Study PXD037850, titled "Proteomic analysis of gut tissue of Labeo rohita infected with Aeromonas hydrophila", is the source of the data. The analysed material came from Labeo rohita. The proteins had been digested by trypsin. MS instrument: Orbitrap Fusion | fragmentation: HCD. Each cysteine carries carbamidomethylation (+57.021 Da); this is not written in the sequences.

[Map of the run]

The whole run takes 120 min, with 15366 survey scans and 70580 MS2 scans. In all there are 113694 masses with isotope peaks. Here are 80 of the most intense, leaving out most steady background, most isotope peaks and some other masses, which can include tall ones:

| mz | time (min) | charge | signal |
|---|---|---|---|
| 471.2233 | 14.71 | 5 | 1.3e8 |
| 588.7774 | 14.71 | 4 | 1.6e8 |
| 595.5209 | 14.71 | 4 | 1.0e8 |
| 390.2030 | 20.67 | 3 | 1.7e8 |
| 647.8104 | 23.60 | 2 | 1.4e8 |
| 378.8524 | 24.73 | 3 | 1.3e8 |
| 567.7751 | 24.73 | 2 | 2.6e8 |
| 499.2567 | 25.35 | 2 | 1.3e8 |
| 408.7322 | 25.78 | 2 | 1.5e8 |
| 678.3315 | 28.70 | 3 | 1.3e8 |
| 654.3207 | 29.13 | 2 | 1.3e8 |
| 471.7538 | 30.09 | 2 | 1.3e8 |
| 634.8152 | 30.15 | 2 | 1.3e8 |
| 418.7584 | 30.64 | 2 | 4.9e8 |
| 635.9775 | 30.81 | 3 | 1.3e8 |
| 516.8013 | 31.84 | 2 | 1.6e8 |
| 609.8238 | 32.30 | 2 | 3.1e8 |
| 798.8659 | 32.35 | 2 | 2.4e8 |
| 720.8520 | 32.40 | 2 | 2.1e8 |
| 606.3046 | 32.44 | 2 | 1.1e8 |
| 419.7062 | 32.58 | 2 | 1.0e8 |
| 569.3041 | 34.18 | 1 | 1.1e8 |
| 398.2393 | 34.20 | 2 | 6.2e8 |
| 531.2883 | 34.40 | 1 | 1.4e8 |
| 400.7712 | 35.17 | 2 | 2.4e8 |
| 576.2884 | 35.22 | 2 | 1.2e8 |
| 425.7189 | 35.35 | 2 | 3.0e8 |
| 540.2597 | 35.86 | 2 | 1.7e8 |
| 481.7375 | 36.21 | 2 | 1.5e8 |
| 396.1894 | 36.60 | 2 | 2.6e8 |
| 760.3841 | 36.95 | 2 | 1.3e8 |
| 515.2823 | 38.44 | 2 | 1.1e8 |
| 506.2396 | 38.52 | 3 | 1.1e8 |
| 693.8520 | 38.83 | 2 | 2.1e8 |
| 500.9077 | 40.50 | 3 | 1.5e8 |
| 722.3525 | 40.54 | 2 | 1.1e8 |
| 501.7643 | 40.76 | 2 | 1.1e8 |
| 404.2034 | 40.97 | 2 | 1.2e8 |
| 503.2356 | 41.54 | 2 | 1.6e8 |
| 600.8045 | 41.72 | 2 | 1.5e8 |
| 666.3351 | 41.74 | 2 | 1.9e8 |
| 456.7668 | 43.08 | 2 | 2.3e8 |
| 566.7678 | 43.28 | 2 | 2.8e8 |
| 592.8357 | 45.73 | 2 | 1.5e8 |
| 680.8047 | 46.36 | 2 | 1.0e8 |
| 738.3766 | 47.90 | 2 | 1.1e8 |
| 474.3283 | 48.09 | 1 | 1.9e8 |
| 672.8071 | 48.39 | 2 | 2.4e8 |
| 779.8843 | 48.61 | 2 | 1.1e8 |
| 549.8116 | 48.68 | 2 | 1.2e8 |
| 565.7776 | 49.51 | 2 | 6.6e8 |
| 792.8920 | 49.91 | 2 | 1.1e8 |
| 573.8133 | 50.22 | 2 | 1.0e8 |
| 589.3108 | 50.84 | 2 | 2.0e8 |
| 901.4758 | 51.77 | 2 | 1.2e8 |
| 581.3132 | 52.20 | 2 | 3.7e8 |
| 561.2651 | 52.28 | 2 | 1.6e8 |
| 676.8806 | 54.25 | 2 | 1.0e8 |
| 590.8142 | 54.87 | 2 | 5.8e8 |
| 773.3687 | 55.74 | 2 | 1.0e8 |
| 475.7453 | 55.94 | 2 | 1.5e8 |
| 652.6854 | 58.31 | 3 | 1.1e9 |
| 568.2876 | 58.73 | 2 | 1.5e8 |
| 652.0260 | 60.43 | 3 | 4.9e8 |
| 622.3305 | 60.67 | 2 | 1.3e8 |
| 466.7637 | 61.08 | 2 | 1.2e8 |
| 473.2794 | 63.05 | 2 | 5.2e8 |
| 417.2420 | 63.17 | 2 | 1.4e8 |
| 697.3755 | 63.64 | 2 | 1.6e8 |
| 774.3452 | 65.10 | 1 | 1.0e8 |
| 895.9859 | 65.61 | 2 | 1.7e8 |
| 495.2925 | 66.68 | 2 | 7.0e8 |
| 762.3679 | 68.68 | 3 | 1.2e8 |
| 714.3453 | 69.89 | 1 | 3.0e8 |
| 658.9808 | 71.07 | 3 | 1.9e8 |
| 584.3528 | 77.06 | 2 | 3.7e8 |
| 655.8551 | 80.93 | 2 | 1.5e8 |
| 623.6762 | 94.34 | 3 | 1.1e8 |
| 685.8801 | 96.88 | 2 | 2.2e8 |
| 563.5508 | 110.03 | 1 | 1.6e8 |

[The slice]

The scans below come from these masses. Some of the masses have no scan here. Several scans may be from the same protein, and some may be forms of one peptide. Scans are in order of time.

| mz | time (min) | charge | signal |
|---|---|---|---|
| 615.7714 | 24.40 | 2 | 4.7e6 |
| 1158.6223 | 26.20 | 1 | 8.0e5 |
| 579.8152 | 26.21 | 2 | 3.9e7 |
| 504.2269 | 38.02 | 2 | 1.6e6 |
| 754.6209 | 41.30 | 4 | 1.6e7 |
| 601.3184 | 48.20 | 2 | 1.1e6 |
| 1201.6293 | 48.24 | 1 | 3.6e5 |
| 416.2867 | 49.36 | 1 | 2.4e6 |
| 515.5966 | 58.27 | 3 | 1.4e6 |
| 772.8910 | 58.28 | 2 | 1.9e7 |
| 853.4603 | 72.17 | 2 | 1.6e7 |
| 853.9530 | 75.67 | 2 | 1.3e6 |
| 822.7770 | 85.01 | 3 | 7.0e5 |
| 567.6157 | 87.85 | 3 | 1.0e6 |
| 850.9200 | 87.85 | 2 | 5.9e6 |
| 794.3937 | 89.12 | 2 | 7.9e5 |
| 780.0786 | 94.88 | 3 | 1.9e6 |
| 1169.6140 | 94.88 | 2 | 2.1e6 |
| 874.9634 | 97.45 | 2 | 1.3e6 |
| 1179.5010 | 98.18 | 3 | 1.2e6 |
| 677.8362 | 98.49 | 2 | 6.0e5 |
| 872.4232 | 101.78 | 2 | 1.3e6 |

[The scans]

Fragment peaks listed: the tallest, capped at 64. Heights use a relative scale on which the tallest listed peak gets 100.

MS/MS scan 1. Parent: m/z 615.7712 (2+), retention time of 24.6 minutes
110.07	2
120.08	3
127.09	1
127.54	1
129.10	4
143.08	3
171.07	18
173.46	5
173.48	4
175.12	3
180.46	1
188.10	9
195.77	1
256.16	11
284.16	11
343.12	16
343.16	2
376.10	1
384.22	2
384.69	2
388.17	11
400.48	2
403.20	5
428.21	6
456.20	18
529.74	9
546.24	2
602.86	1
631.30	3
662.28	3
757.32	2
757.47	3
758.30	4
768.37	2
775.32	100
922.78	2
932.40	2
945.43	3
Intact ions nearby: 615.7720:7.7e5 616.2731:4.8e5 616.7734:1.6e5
Best candidate: GDP(ox)GIP(ox)GSDNNR (very likely)
From: Collagen alpha-3(VI) chain-like protein (ROHU_018803, A0A498NB91)
Peaks accounted for: int. P(ox)G-CO 143.08, int. P(ox)G 171.07, y1 175.12, int. P(ox)GI 284.16, b4 343.12, y7^2 388.17, y3 403.20, a5 428.21, b5 456.20, y10^2 529.74, y6 662.28, y7-H2O 757.32, y7-NH3 758.30, y7 775.32, y9 945.43

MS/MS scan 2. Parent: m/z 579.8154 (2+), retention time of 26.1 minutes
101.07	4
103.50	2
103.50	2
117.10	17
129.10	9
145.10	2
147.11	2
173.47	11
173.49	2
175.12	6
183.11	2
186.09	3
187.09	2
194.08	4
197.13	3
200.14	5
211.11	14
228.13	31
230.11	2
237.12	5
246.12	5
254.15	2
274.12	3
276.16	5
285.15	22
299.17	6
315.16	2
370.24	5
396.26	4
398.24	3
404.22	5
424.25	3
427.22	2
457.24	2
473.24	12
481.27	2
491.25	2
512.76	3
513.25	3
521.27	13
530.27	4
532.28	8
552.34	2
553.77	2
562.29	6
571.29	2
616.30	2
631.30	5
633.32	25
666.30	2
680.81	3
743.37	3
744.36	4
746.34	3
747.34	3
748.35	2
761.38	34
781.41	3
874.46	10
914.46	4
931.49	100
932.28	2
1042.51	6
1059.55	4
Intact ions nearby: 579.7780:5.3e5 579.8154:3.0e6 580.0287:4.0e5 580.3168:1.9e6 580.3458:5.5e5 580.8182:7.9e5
Best candidate: VQGLQTQQTR (near certain)
From: Collagen alpha-3(VI) chain-like protein (ROHU_018803, A0A498NB91)
Peaks accounted for: immonium Q 101.07, y1 175.12, int. QG 186.09, a2 200.14, b2-NH3 211.11, b2 228.13, int. QT 230.11, y2 276.16, b3 285.15, int. QGL 299.17, a4 370.24, b4 398.24, y3 404.22, int. QGLQ 427.22, y8-H2O^2 457.24, y9-H2O^2 521.27, y9^2 530.27, y4 532.28, p-NH3^2 571.29, y5-NH3 616.30, y5 633.32, y6-H2O 743.37, y6-NH3 744.36, y6 761.38, y7 874.46, y8-NH3 914.46, y8 931.49, y9-NH3 1042.51, y9 1059.55

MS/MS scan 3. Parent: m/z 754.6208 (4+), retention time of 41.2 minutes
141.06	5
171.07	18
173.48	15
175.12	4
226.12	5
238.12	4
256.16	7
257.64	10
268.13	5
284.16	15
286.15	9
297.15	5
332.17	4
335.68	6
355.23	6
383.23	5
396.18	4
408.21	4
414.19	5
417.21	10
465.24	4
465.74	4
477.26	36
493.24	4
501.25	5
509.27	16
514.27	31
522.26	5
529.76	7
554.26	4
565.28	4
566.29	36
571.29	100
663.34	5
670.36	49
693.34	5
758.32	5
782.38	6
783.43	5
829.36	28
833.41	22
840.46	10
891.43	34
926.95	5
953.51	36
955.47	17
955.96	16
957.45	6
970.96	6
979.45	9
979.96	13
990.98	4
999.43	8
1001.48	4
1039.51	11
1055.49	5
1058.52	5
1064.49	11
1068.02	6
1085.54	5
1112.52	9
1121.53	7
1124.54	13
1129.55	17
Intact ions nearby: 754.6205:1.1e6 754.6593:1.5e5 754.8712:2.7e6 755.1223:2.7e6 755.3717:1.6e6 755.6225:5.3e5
Best candidate: unknown

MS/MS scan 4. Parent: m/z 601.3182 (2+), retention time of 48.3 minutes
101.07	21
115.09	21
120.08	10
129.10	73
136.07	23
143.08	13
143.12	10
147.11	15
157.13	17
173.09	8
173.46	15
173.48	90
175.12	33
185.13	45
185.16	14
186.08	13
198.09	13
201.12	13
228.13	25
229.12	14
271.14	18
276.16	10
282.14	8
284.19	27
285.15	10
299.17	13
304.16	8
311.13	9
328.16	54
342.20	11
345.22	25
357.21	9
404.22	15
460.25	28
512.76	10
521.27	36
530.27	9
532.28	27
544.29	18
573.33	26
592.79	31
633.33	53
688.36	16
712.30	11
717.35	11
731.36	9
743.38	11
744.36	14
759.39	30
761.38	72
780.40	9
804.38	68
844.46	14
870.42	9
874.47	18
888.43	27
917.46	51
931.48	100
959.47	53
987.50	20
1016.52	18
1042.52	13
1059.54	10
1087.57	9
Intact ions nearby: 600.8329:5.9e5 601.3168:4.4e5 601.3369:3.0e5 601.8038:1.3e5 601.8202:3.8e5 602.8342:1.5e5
Against scan 2, the neutral mass is about 43.01 Da heavier. Shared peaks include that scan's y3, y4, y5, y6, y7, y8, y9 and y9^2. Moved by the same mass: that scan's b2 to 271.14, b3 to 328.16.
Best candidate: (carb)-VQGLQTQQTR (very likely)
From: Collagen alpha-3(VI) chain-like protein (ROHU_018803, A0A498NB91)
Peaks accounted for: immonium Q 101.07, a1 115.09, b1 143.08, y1 175.12, b2 271.14, y2 276.16, int. QGL 299.17, b3-NH3 311.13, b3 328.16, y3 404.22, y9-H2O^2 521.27, y9^2 530.27, y4 532.28, p-NH3^2 592.79, y5 633.33, y6-NH3 744.36, y6 761.38, y7 874.47, y8 931.48, y9-NH3 1042.52, y9 1059.54

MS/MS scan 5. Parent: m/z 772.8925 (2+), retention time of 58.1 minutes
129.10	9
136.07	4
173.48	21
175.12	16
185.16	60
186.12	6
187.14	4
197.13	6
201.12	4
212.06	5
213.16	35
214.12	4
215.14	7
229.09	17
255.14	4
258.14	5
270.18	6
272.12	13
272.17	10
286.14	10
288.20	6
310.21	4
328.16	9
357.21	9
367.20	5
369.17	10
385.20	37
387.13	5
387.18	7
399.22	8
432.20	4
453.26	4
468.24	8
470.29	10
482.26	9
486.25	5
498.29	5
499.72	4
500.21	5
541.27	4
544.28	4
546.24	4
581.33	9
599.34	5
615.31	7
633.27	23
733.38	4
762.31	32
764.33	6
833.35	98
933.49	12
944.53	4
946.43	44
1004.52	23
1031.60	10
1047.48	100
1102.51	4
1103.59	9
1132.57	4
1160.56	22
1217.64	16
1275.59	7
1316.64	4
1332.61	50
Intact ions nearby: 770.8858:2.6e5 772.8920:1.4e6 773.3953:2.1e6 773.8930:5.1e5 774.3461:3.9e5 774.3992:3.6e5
Best candidate: LVGDITIAESNCPR (near certain)
From: Collagen alpha-3(VI) chain-like protein (ROHU_018803, A0A498NB91)
Peaks accounted for: y1 175.12, a2 185.16, int. IT-CO 187.14, int. IT-H2O 197.13, b2 213.16, int. IT 215.14, y2-NH3 255.14, b3 270.18, int. VGD 272.12, y2 272.17, int. GDI 286.14, a4 357.21, b4-H2O 367.20, b4 385.20, int. GDIT 387.18, y3 432.20, a5 470.29, b5 498.29, y4 546.24, b6-H2O 581.33, b6 599.34, y5 633.27, y6 762.31, y7 833.35, y8 946.43, y9 1047.48, y10 1160.56, y11 1275.59, y12 1332.61

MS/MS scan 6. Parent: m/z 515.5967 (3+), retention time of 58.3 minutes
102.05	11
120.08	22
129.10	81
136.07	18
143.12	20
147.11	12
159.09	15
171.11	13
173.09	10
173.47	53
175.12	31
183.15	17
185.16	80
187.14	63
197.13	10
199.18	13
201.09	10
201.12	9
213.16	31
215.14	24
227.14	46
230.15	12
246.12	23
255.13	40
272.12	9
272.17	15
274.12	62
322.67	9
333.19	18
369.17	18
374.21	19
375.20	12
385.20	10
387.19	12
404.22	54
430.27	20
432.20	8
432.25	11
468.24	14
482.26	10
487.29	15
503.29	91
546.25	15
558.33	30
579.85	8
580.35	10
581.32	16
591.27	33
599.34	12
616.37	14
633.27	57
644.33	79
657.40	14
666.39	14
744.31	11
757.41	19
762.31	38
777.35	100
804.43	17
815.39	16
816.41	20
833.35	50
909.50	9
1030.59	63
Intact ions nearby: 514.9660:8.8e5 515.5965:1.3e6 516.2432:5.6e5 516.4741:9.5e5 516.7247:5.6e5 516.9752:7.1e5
The same neutral mass as scan 5, at another charge and at about the same time. Shared peaks include that scan's b6, y1, y2, y3, y4, y5, y6 and y7.
Best candidate: LVGDITIAESNCPR (near certain)
From: Collagen alpha-3(VI) chain-like protein (ROHU_018803, A0A498NB91)
Peaks accounted for: immonium E 102.05, y1 175.12, a2 185.16, b2 213.16, int. VGD 272.12, y2 272.17, b4 385.20, y3 432.20, y4 546.25, b6-H2O 581.32, b6 599.34, y5 633.27, y6-H2O 744.31, y6 762.31, y7 833.35

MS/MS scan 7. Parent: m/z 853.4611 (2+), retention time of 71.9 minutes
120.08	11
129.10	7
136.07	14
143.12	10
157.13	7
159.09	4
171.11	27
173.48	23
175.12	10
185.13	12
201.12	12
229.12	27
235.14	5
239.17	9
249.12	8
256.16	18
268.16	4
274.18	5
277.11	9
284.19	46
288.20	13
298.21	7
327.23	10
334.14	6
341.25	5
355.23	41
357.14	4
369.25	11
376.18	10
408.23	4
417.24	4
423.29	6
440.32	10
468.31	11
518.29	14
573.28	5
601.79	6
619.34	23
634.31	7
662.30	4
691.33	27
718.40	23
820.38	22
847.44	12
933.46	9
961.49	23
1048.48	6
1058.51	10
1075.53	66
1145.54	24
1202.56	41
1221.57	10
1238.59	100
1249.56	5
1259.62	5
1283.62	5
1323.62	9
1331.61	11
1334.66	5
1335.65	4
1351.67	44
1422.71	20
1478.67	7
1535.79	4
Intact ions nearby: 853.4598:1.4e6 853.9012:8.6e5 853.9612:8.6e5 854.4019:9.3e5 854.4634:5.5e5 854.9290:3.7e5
Best candidate: VALALYNNEVTTEIR (near certain)
From: Collagen alpha-3(VI) chain-like protein (ROHU_018803, A0A498NB91)
Peaks accounted for: immonium Y 136.07, a2 143.12, int. AL-CO 157.13, b2 171.11, y1 175.12, int. AL 185.13, int. VT 201.12, int. EV 229.12, int. ALA 256.16, b3 284.19, y2 288.20, int. LAL 298.21, a4 327.23, b4 355.23, int. ALAL 369.25, y3 417.24, a5 440.32, b5 468.31, y4 518.29, y5 619.34, y6 718.40, y7 847.44, y8 961.49, y9-NH3 1058.51, y9 1075.53, y10-NH3 1221.57, y10 1238.59, y11 1351.67, y12 1422.71, y13 1535.79

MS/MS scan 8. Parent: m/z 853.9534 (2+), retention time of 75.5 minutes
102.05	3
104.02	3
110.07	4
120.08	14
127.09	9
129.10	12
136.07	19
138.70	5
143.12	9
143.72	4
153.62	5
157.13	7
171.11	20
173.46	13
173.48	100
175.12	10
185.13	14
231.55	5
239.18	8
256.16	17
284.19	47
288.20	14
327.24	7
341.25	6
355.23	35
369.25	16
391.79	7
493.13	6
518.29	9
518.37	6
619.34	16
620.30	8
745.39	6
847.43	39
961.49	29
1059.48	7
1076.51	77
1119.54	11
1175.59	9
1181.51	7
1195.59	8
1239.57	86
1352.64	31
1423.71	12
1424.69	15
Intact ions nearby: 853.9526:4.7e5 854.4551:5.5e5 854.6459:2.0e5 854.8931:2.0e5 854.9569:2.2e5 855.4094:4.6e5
Compared with scan 7, this peptide measures about 0.98 Da heavier. Shared peaks include that scan's b2, b3, b4, y1, y2, y4, y5 and y8. Moved by the same mass: that scan's y9 to 1076.51, y10 to 1239.57.
Best candidate: VALALYN(deam)NEVTTEIR (near certain)
From: Collagen alpha-3(VI) chain-like protein (ROHU_018803, A0A498NB91)
Peaks accounted for: immonium E 102.05, immonium Y 136.07, a2 143.12, int. AL-CO 157.13, b2 171.11, y1 175.12, int. AL 185.13, int. ALA 256.16, b3 284.19, y2 288.20, a4 327.24, b4 355.23, int. ALAL 369.25, y4 518.29, y5 619.34, y10^2 620.30, y8 961.49, y9-NH3 1059.48, y9 1076.51, y10 1239.57

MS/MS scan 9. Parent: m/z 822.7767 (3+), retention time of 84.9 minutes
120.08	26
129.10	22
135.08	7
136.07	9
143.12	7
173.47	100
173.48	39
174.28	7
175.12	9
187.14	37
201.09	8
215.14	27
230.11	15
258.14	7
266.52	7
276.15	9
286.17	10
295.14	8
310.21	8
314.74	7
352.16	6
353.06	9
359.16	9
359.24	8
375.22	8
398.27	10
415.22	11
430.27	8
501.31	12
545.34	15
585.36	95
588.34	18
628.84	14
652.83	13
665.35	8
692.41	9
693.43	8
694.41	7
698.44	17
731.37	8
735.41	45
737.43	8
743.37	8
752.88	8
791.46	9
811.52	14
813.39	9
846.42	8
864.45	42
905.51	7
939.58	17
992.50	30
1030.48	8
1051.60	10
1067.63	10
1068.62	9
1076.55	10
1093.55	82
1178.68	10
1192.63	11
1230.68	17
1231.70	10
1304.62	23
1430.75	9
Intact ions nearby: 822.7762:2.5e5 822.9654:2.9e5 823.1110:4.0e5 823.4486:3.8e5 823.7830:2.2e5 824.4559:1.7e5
Best candidate: KVAVFFVNGPNTVTQEFSAAALR (near certain)
From: Collagen alpha-3(VI) chain-like protein (ROHU_018803, A0A498NB91)
Peaks accounted for: immonium F 120.08, y1 175.12, int. SAA 230.11, int. TQE 359.16, y3 359.24, b4 398.27, y4 430.27, y5 501.31, b5 545.34, y6 588.34, b12-H2O^2 628.84, b6 692.41, y7 735.41, y14^2 752.88, y8-H2O 846.42, y8 864.45, b8 905.51, y9 992.50, y10 1093.55, y11 1192.63
Probable co-eluting peptide: TLAEYQQLIPLVEK (2+, m/z 822.97): b2 215.14, y2 276.15, b3 286.17, y3 375.22, y5 585.36, y6 698.44, y7 811.52, y8 939.58, y9 1067.63

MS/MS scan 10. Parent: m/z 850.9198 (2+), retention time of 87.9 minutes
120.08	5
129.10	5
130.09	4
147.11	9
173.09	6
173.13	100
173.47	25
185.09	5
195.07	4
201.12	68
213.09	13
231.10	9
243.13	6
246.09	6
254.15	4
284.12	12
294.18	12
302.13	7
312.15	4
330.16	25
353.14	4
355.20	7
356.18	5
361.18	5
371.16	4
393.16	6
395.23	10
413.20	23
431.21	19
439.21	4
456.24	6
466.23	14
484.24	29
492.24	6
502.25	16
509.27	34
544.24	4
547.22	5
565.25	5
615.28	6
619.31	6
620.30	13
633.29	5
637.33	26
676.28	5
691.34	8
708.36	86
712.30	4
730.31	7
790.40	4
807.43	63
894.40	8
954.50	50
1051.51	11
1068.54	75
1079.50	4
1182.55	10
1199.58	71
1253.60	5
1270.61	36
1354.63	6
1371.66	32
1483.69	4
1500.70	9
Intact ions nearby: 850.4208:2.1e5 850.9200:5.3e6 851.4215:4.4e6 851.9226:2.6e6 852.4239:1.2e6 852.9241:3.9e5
Best candidate: SLETAMNFVAQNTFK (near certain)
From: Collagen alpha-3(VI) chain-like protein (ROHU_018803, A0A498NB91)
Peaks accounted for: immonium F 120.08, y1-H2O 129.10, y1-NH3 130.09, y1 147.11, int. TA 173.09, a2 173.13, b2 201.12, int. ET-H2O 213.09, int. ET 231.10, int. LE 243.13, int. MN 246.09, int. ETA-H2O 284.12, y2 294.18, int. ETA 302.13, b3-H2O 312.15, b3 330.16, int. NFV 361.18, int. MNF 393.16, y3 395.23, b4-H2O 413.20, b4 431.21, b5-H2O 484.24, y4-NH3 492.24, b5 502.25, y4 509.27, b6-H2O 615.28, y5-H2O 619.31, y5-NH3 620.30, b6 633.29, y5 637.33, y6-NH3 691.34, y6 708.36, y7-NH3 790.40, y7 807.43, b8 894.40, y8 954.50, y9-NH3 1051.51, y9 1068.54, y10-NH3 1182.55, y10 1199.58, y11-NH3 1253.60, y11 1270.61, y12-NH3 1354.63, y12 1371.66, y13-NH3 1483.69, y13 1500.70

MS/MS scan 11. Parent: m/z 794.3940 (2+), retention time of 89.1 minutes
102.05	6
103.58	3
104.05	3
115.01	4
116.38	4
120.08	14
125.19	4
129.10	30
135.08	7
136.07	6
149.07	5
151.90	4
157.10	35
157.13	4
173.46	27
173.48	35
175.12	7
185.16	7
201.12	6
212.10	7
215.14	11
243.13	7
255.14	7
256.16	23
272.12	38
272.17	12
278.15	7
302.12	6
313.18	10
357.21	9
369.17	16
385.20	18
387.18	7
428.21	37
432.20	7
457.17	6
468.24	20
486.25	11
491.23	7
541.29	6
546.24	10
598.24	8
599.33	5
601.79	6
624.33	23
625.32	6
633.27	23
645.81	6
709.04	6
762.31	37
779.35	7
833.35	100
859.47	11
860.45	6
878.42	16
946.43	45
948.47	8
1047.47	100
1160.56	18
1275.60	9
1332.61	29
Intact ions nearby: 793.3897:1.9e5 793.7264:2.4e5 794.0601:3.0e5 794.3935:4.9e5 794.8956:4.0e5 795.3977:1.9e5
Against scan 5, the neutral mass is about 43.00 Da heavier. Shared peaks include that scan's y4, y5, y6, y7, y8, y9, y10 and y12. Moved by the same mass: that scan's b2 to 256.16, b3 to 313.18, b4 to 428.21, b5 to 541.29.
Best candidate: (carb)-LVGDITIAESNCPR (very likely)
From: Collagen alpha-3(VI) chain-like protein (ROHU_018803, A0A498NB91)
Peaks accounted for: immonium E 102.05, a1 129.10, b1 157.10, y1 175.12, int. IT 215.14, y2-NH3 255.14, b2 256.16, int. VGD 272.12, y2 272.17, b3 313.18, int. VGDI 385.20, int. GDIT 387.18, b4 428.21, y3 432.20, b5 541.29, y4 546.24, b6-H2O 624.33, y5 633.27, y6 762.31, y7 833.35, y8 946.43, y9 1047.47, y10 1160.56, y12 1332.61

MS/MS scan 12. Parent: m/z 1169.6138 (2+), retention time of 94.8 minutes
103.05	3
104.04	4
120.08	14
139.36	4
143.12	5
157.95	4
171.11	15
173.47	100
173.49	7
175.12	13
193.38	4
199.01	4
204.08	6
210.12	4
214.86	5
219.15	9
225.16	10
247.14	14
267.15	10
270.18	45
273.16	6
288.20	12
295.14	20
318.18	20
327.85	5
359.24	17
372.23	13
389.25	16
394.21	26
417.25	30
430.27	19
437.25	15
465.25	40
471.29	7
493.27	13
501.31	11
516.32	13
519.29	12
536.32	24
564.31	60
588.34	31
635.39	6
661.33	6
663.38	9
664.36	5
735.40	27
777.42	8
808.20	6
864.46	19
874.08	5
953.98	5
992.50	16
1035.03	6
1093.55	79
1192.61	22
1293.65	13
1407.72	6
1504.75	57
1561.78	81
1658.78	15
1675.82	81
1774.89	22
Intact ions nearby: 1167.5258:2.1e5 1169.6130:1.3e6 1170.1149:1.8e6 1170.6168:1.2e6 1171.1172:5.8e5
Against scan 9, this peptide measures about 128.10 Da lighter. Recurring here: that scan's y4, y5, y6, y7, y8, y9, y10 and y11. Shifted by that mass: scan 9's b4 to 270.18 (b3 here), b5 to 417.25 (b4 here), b6 to 564.31 (b5 here), b8 to 777.42 (b7 here).
Best candidate: VAVFFVNGPNTVTQEFSAAALR (near certain)
From: Collagen alpha-3(VI) chain-like protein (ROHU_018803, A0A498NB91)
Peaks accounted for: immonium F 120.08, a2 143.12, b2 171.11, y1 175.12, int. VF-CO 219.15, int. VF 247.14, int. FF-CO 267.15, b3 270.18, y2 288.20, int. FF 295.14, int. AVF 318.18, y3 359.24, a4 389.25, int. VFF 394.21, b4 417.25, y4 430.27, int. AVFF 465.25, int. VFFV 493.27, y5 501.31, a5 536.32, b5 564.31, y6 588.34, b6 663.38, y7 735.40, b7 777.42, y8 864.46, y9 992.50, y19^2 1035.03, y10 1093.55, y11 1192.61, y12 1293.65, y13 1407.72, y14 1504.75, y15 1561.78, y16-NH3 1658.78, y16 1675.82, y17 1774.89

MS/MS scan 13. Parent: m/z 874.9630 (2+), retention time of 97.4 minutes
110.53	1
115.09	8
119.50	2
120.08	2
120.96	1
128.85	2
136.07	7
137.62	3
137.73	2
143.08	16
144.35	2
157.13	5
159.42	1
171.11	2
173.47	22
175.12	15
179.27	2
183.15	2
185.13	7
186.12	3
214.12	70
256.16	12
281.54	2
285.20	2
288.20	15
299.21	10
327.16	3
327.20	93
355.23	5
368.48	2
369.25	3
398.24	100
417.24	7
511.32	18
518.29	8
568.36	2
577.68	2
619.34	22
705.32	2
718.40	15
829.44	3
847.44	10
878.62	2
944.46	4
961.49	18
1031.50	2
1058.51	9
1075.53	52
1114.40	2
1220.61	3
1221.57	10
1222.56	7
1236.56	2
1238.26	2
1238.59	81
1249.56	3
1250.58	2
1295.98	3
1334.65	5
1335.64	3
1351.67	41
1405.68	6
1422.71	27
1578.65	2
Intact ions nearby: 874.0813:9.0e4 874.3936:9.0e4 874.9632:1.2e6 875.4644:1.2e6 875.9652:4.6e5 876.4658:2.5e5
Compared with scan 7, the neutral mass is about 43.00 Da heavier. Shared peaks include that scan's y5, y6, y7, y8, y9, y10, y11 and y12. Shifted by that mass: that scan's b2 to 214.12, b3 to 327.20, b4 to 398.24, b5 to 511.32.
Best candidate: (carb)-VALALYNNEVTTEIR (very likely)
From: Collagen alpha-3(VI) chain-like protein (ROHU_018803, A0A498NB91)
Peaks accounted for: a1 115.09, immonium Y 136.07, b1 143.08, int. AL-CO 157.13, y1 175.12, int. AL 185.13, a2 186.12, b2 214.12, int. ALA 256.16, y2 288.20, a3 299.21, b3 327.20, int. ALAL 369.25, b4 398.24, y3 417.24, b5 511.32, y4 518.29, y5 619.34, y6 718.40, y7-H2O 829.44, y7 847.44, y8-NH3 944.46, y8 961.49, b9 1031.50, y9-NH3 1058.51, y9 1075.53, y10-NH3 1221.57, y10 1238.59, y11-NH3 1334.65, y11 1351.67, y12-NH3 1405.68, y12 1422.71

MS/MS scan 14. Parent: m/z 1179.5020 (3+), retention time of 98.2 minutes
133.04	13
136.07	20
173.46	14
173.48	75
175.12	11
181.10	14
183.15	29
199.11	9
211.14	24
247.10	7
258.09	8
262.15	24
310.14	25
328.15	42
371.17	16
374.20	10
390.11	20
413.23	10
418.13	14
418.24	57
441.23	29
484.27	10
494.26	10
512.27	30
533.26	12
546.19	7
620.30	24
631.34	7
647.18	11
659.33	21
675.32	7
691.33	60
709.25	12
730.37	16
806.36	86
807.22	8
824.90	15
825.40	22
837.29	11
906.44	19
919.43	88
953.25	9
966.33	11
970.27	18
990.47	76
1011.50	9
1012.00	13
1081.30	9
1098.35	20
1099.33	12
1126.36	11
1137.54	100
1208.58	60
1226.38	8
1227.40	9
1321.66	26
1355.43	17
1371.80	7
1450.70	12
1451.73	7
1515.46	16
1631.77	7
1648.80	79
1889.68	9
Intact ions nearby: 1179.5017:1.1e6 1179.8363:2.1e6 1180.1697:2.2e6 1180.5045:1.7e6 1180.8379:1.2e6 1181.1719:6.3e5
Best candidate: DNCPCCYGAQECPLYPTELAFALDASDGVSR (near certain)
From: Collagen alpha-3(VI) chain-like protein (ROHU_018803, A0A498NB91)
Peaks accounted for: immonium C(cam) 133.04, immonium Y 136.07, y1 175.12, int. PT-H2O 181.10, int. PL-CO 183.15, int. PT 199.11, int. PL 211.14, int. CP 258.09, y2 262.15, int. PTE-H2O 310.14, int. PTE 328.15, int. CPL 371.17, int. PLY 374.20, b3 390.11, y4 418.24, int. PTEL 441.23, int. PTELA 512.27, y5 533.26, y6 620.30, b5 647.18, int. PTELAF 659.33, y7 691.33, y8 806.36, b6 807.22, y16^2 824.90, y16^2 iso1 825.40, y17^2 906.44, y9 919.43, b7-NH3 953.25, b7 970.27, y10 990.47, y19^2 1011.50, y19^2 iso1 1012.00, b9-NH3 1081.30, b9 1098.35, y11 1137.54, y12 1208.58, b10 1226.38, y13 1321.66, b11 1355.43, y14 1450.70, b12 1515.46, y16-NH3 1631.77, y16 1648.80

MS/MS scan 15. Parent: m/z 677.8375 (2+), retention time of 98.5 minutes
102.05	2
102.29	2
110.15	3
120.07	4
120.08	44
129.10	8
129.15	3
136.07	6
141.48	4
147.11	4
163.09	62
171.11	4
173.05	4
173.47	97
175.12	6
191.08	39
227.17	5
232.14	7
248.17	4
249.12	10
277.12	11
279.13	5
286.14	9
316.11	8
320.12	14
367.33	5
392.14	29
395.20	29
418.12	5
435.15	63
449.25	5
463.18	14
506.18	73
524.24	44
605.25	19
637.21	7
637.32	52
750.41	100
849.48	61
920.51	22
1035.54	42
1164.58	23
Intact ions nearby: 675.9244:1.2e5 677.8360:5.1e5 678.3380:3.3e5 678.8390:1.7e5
Best candidate: (carb)-FEDAVLLEYGR (very likely)
From: Collagen alpha-3(VI) chain-like protein (ROHU_018803, A0A498NB91)
Peaks accounted for: immonium E 102.05, immonium F 120.08, immonium Y 136.07, a1 163.09, int. AV 171.11, y1 175.12, b1 191.08, int. LL 227.17, y2 232.14, int. EDA 316.11, b2 320.12, y3 395.20, b3 435.15, b4 506.18, y4 524.24, b5 605.25, y5 637.32, y6 750.41, y7 849.48, y8 920.51, y9 1035.54, y10 1164.58

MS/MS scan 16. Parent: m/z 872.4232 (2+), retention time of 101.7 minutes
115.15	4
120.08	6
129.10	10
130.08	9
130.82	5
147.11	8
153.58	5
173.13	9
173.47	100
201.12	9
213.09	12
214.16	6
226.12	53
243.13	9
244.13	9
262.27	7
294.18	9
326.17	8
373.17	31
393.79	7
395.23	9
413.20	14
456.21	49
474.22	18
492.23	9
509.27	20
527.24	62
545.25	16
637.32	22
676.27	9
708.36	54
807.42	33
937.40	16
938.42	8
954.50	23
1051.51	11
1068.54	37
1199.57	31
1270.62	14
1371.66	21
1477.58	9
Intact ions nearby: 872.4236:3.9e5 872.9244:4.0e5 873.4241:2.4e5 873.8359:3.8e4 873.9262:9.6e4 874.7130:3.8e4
Compared with scan 10, this peptide measures about 43.01 Da heavier. The peaks in common include that scan's y5, y6, y7, y8, y9, y10, y11 and y12. Moved by the same mass: scan 10's b2 to 244.13, b3 to 373.17, b4 to 474.22, b5 to 545.25, b8 to 937.40.
Best candidate: (carb)-SLETAMNFVAQNTFK (very likely)
From: Collagen alpha-3(VI) chain-like protein (ROHU_018803, A0A498NB91)
Peaks accounted for: immonium F 120.08, y1-H2O 129.10, y1-NH3 130.08, y1 147.11, b2-H2O 226.12, int. LE 243.13, b2 244.13, y2 294.18, b3 373.17, y3 395.23, b4-H2O 456.21, b4 474.22, y4-NH3 492.23, y4 509.27, b5-H2O 527.24, b5 545.25, y5 637.32, y6 708.36, y7 807.42, b8 937.40, y8 954.50, y9-NH3 1051.51, y9 1068.54, y10 1199.57, y11 1270.62, y12 1371.66

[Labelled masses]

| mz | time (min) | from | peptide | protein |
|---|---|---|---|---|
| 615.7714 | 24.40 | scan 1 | GDP(ox)GIP(ox)GSDNNR | Collagen alpha-3(VI) chain-like protein (A0A498NB91) |
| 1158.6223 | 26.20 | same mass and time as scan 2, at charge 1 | VQGLQTQQTR | Collagen alpha-3(VI) chain-like protein (A0A498NB91) |
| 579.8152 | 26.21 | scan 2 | VQGLQTQQTR | Collagen alpha-3(VI) chain-like protein (A0A498NB91) |
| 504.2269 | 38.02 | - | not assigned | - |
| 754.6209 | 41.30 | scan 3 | not assigned | - |
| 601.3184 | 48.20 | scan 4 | (carb)-VQGLQTQQTR | Collagen alpha-3(VI) chain-like protein (A0A498NB91) |
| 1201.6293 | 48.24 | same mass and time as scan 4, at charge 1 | (carb)-VQGLQTQQTR | Collagen alpha-3(VI) chain-like protein (A0A498NB91) |
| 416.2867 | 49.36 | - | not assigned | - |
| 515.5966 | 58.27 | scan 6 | LVGDITIAESNCPR | Collagen alpha-3(VI) chain-like protein (A0A498NB91) |
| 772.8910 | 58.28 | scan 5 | LVGDITIAESNCPR | Collagen alpha-3(VI) chain-like protein (A0A498NB91) |
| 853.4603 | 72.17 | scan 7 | VALALYNNEVTTEIR | Collagen alpha-3(VI) chain-like protein (A0A498NB91) |
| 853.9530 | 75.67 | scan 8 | VALALYN(deam)NEVTTEIR | Collagen alpha-3(VI) chain-like protein (A0A498NB91) |
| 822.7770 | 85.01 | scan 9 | KVAVFFVNGPNTVTQEFSAAALR | Collagen alpha-3(VI) chain-like protein (A0A498NB91) |
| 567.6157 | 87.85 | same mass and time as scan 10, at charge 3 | SLETAMNFVAQNTFK | Collagen alpha-3(VI) chain-like protein (A0A498NB91) |
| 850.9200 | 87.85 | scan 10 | SLETAMNFVAQNTFK | Collagen alpha-3(VI) chain-like protein (A0A498NB91) |
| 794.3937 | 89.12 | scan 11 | (carb)-LVGDITIAESNCPR | Collagen alpha-3(VI) chain-like protein (A0A498NB91) |
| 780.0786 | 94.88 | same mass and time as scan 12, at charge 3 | VAVFFVNGPNTVTQEFSAAALR | Collagen alpha-3(VI) chain-like protein (A0A498NB91) |
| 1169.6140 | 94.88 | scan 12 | VAVFFVNGPNTVTQEFSAAALR | Collagen alpha-3(VI) chain-like protein (A0A498NB91) |
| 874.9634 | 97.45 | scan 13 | (carb)-VALALYNNEVTTEIR | Collagen alpha-3(VI) chain-like protein (A0A498NB91) |
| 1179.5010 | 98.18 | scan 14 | DNCPCCYGAQECPLYPTELAFALDASDGVSR | Collagen alpha-3(VI) chain-like protein (A0A498NB91) |
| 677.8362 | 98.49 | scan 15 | (carb)-FEDAVLLEYGR | Collagen alpha-3(VI) chain-like protein (A0A498NB91) |
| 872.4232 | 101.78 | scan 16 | (carb)-SLETAMNFVAQNTFK | Collagen alpha-3(VI) chain-like protein (A0A498NB91) |

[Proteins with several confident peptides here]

- Scans 1, 2, 4, 5, 6, 7, 8, 9, 10, 11, 12, 13, 14, 15 and 16: 9 peptides of Collagen alpha-3(VI) chain-like protein (ROHU_018803, A0A498NB91). These scans cover residues 3801-3811, 3968-3979, 4157-4187, 4200-4213, 4217-4231, 4245-4254, 4258-4272 and 4282-4304 of its 4941 residues.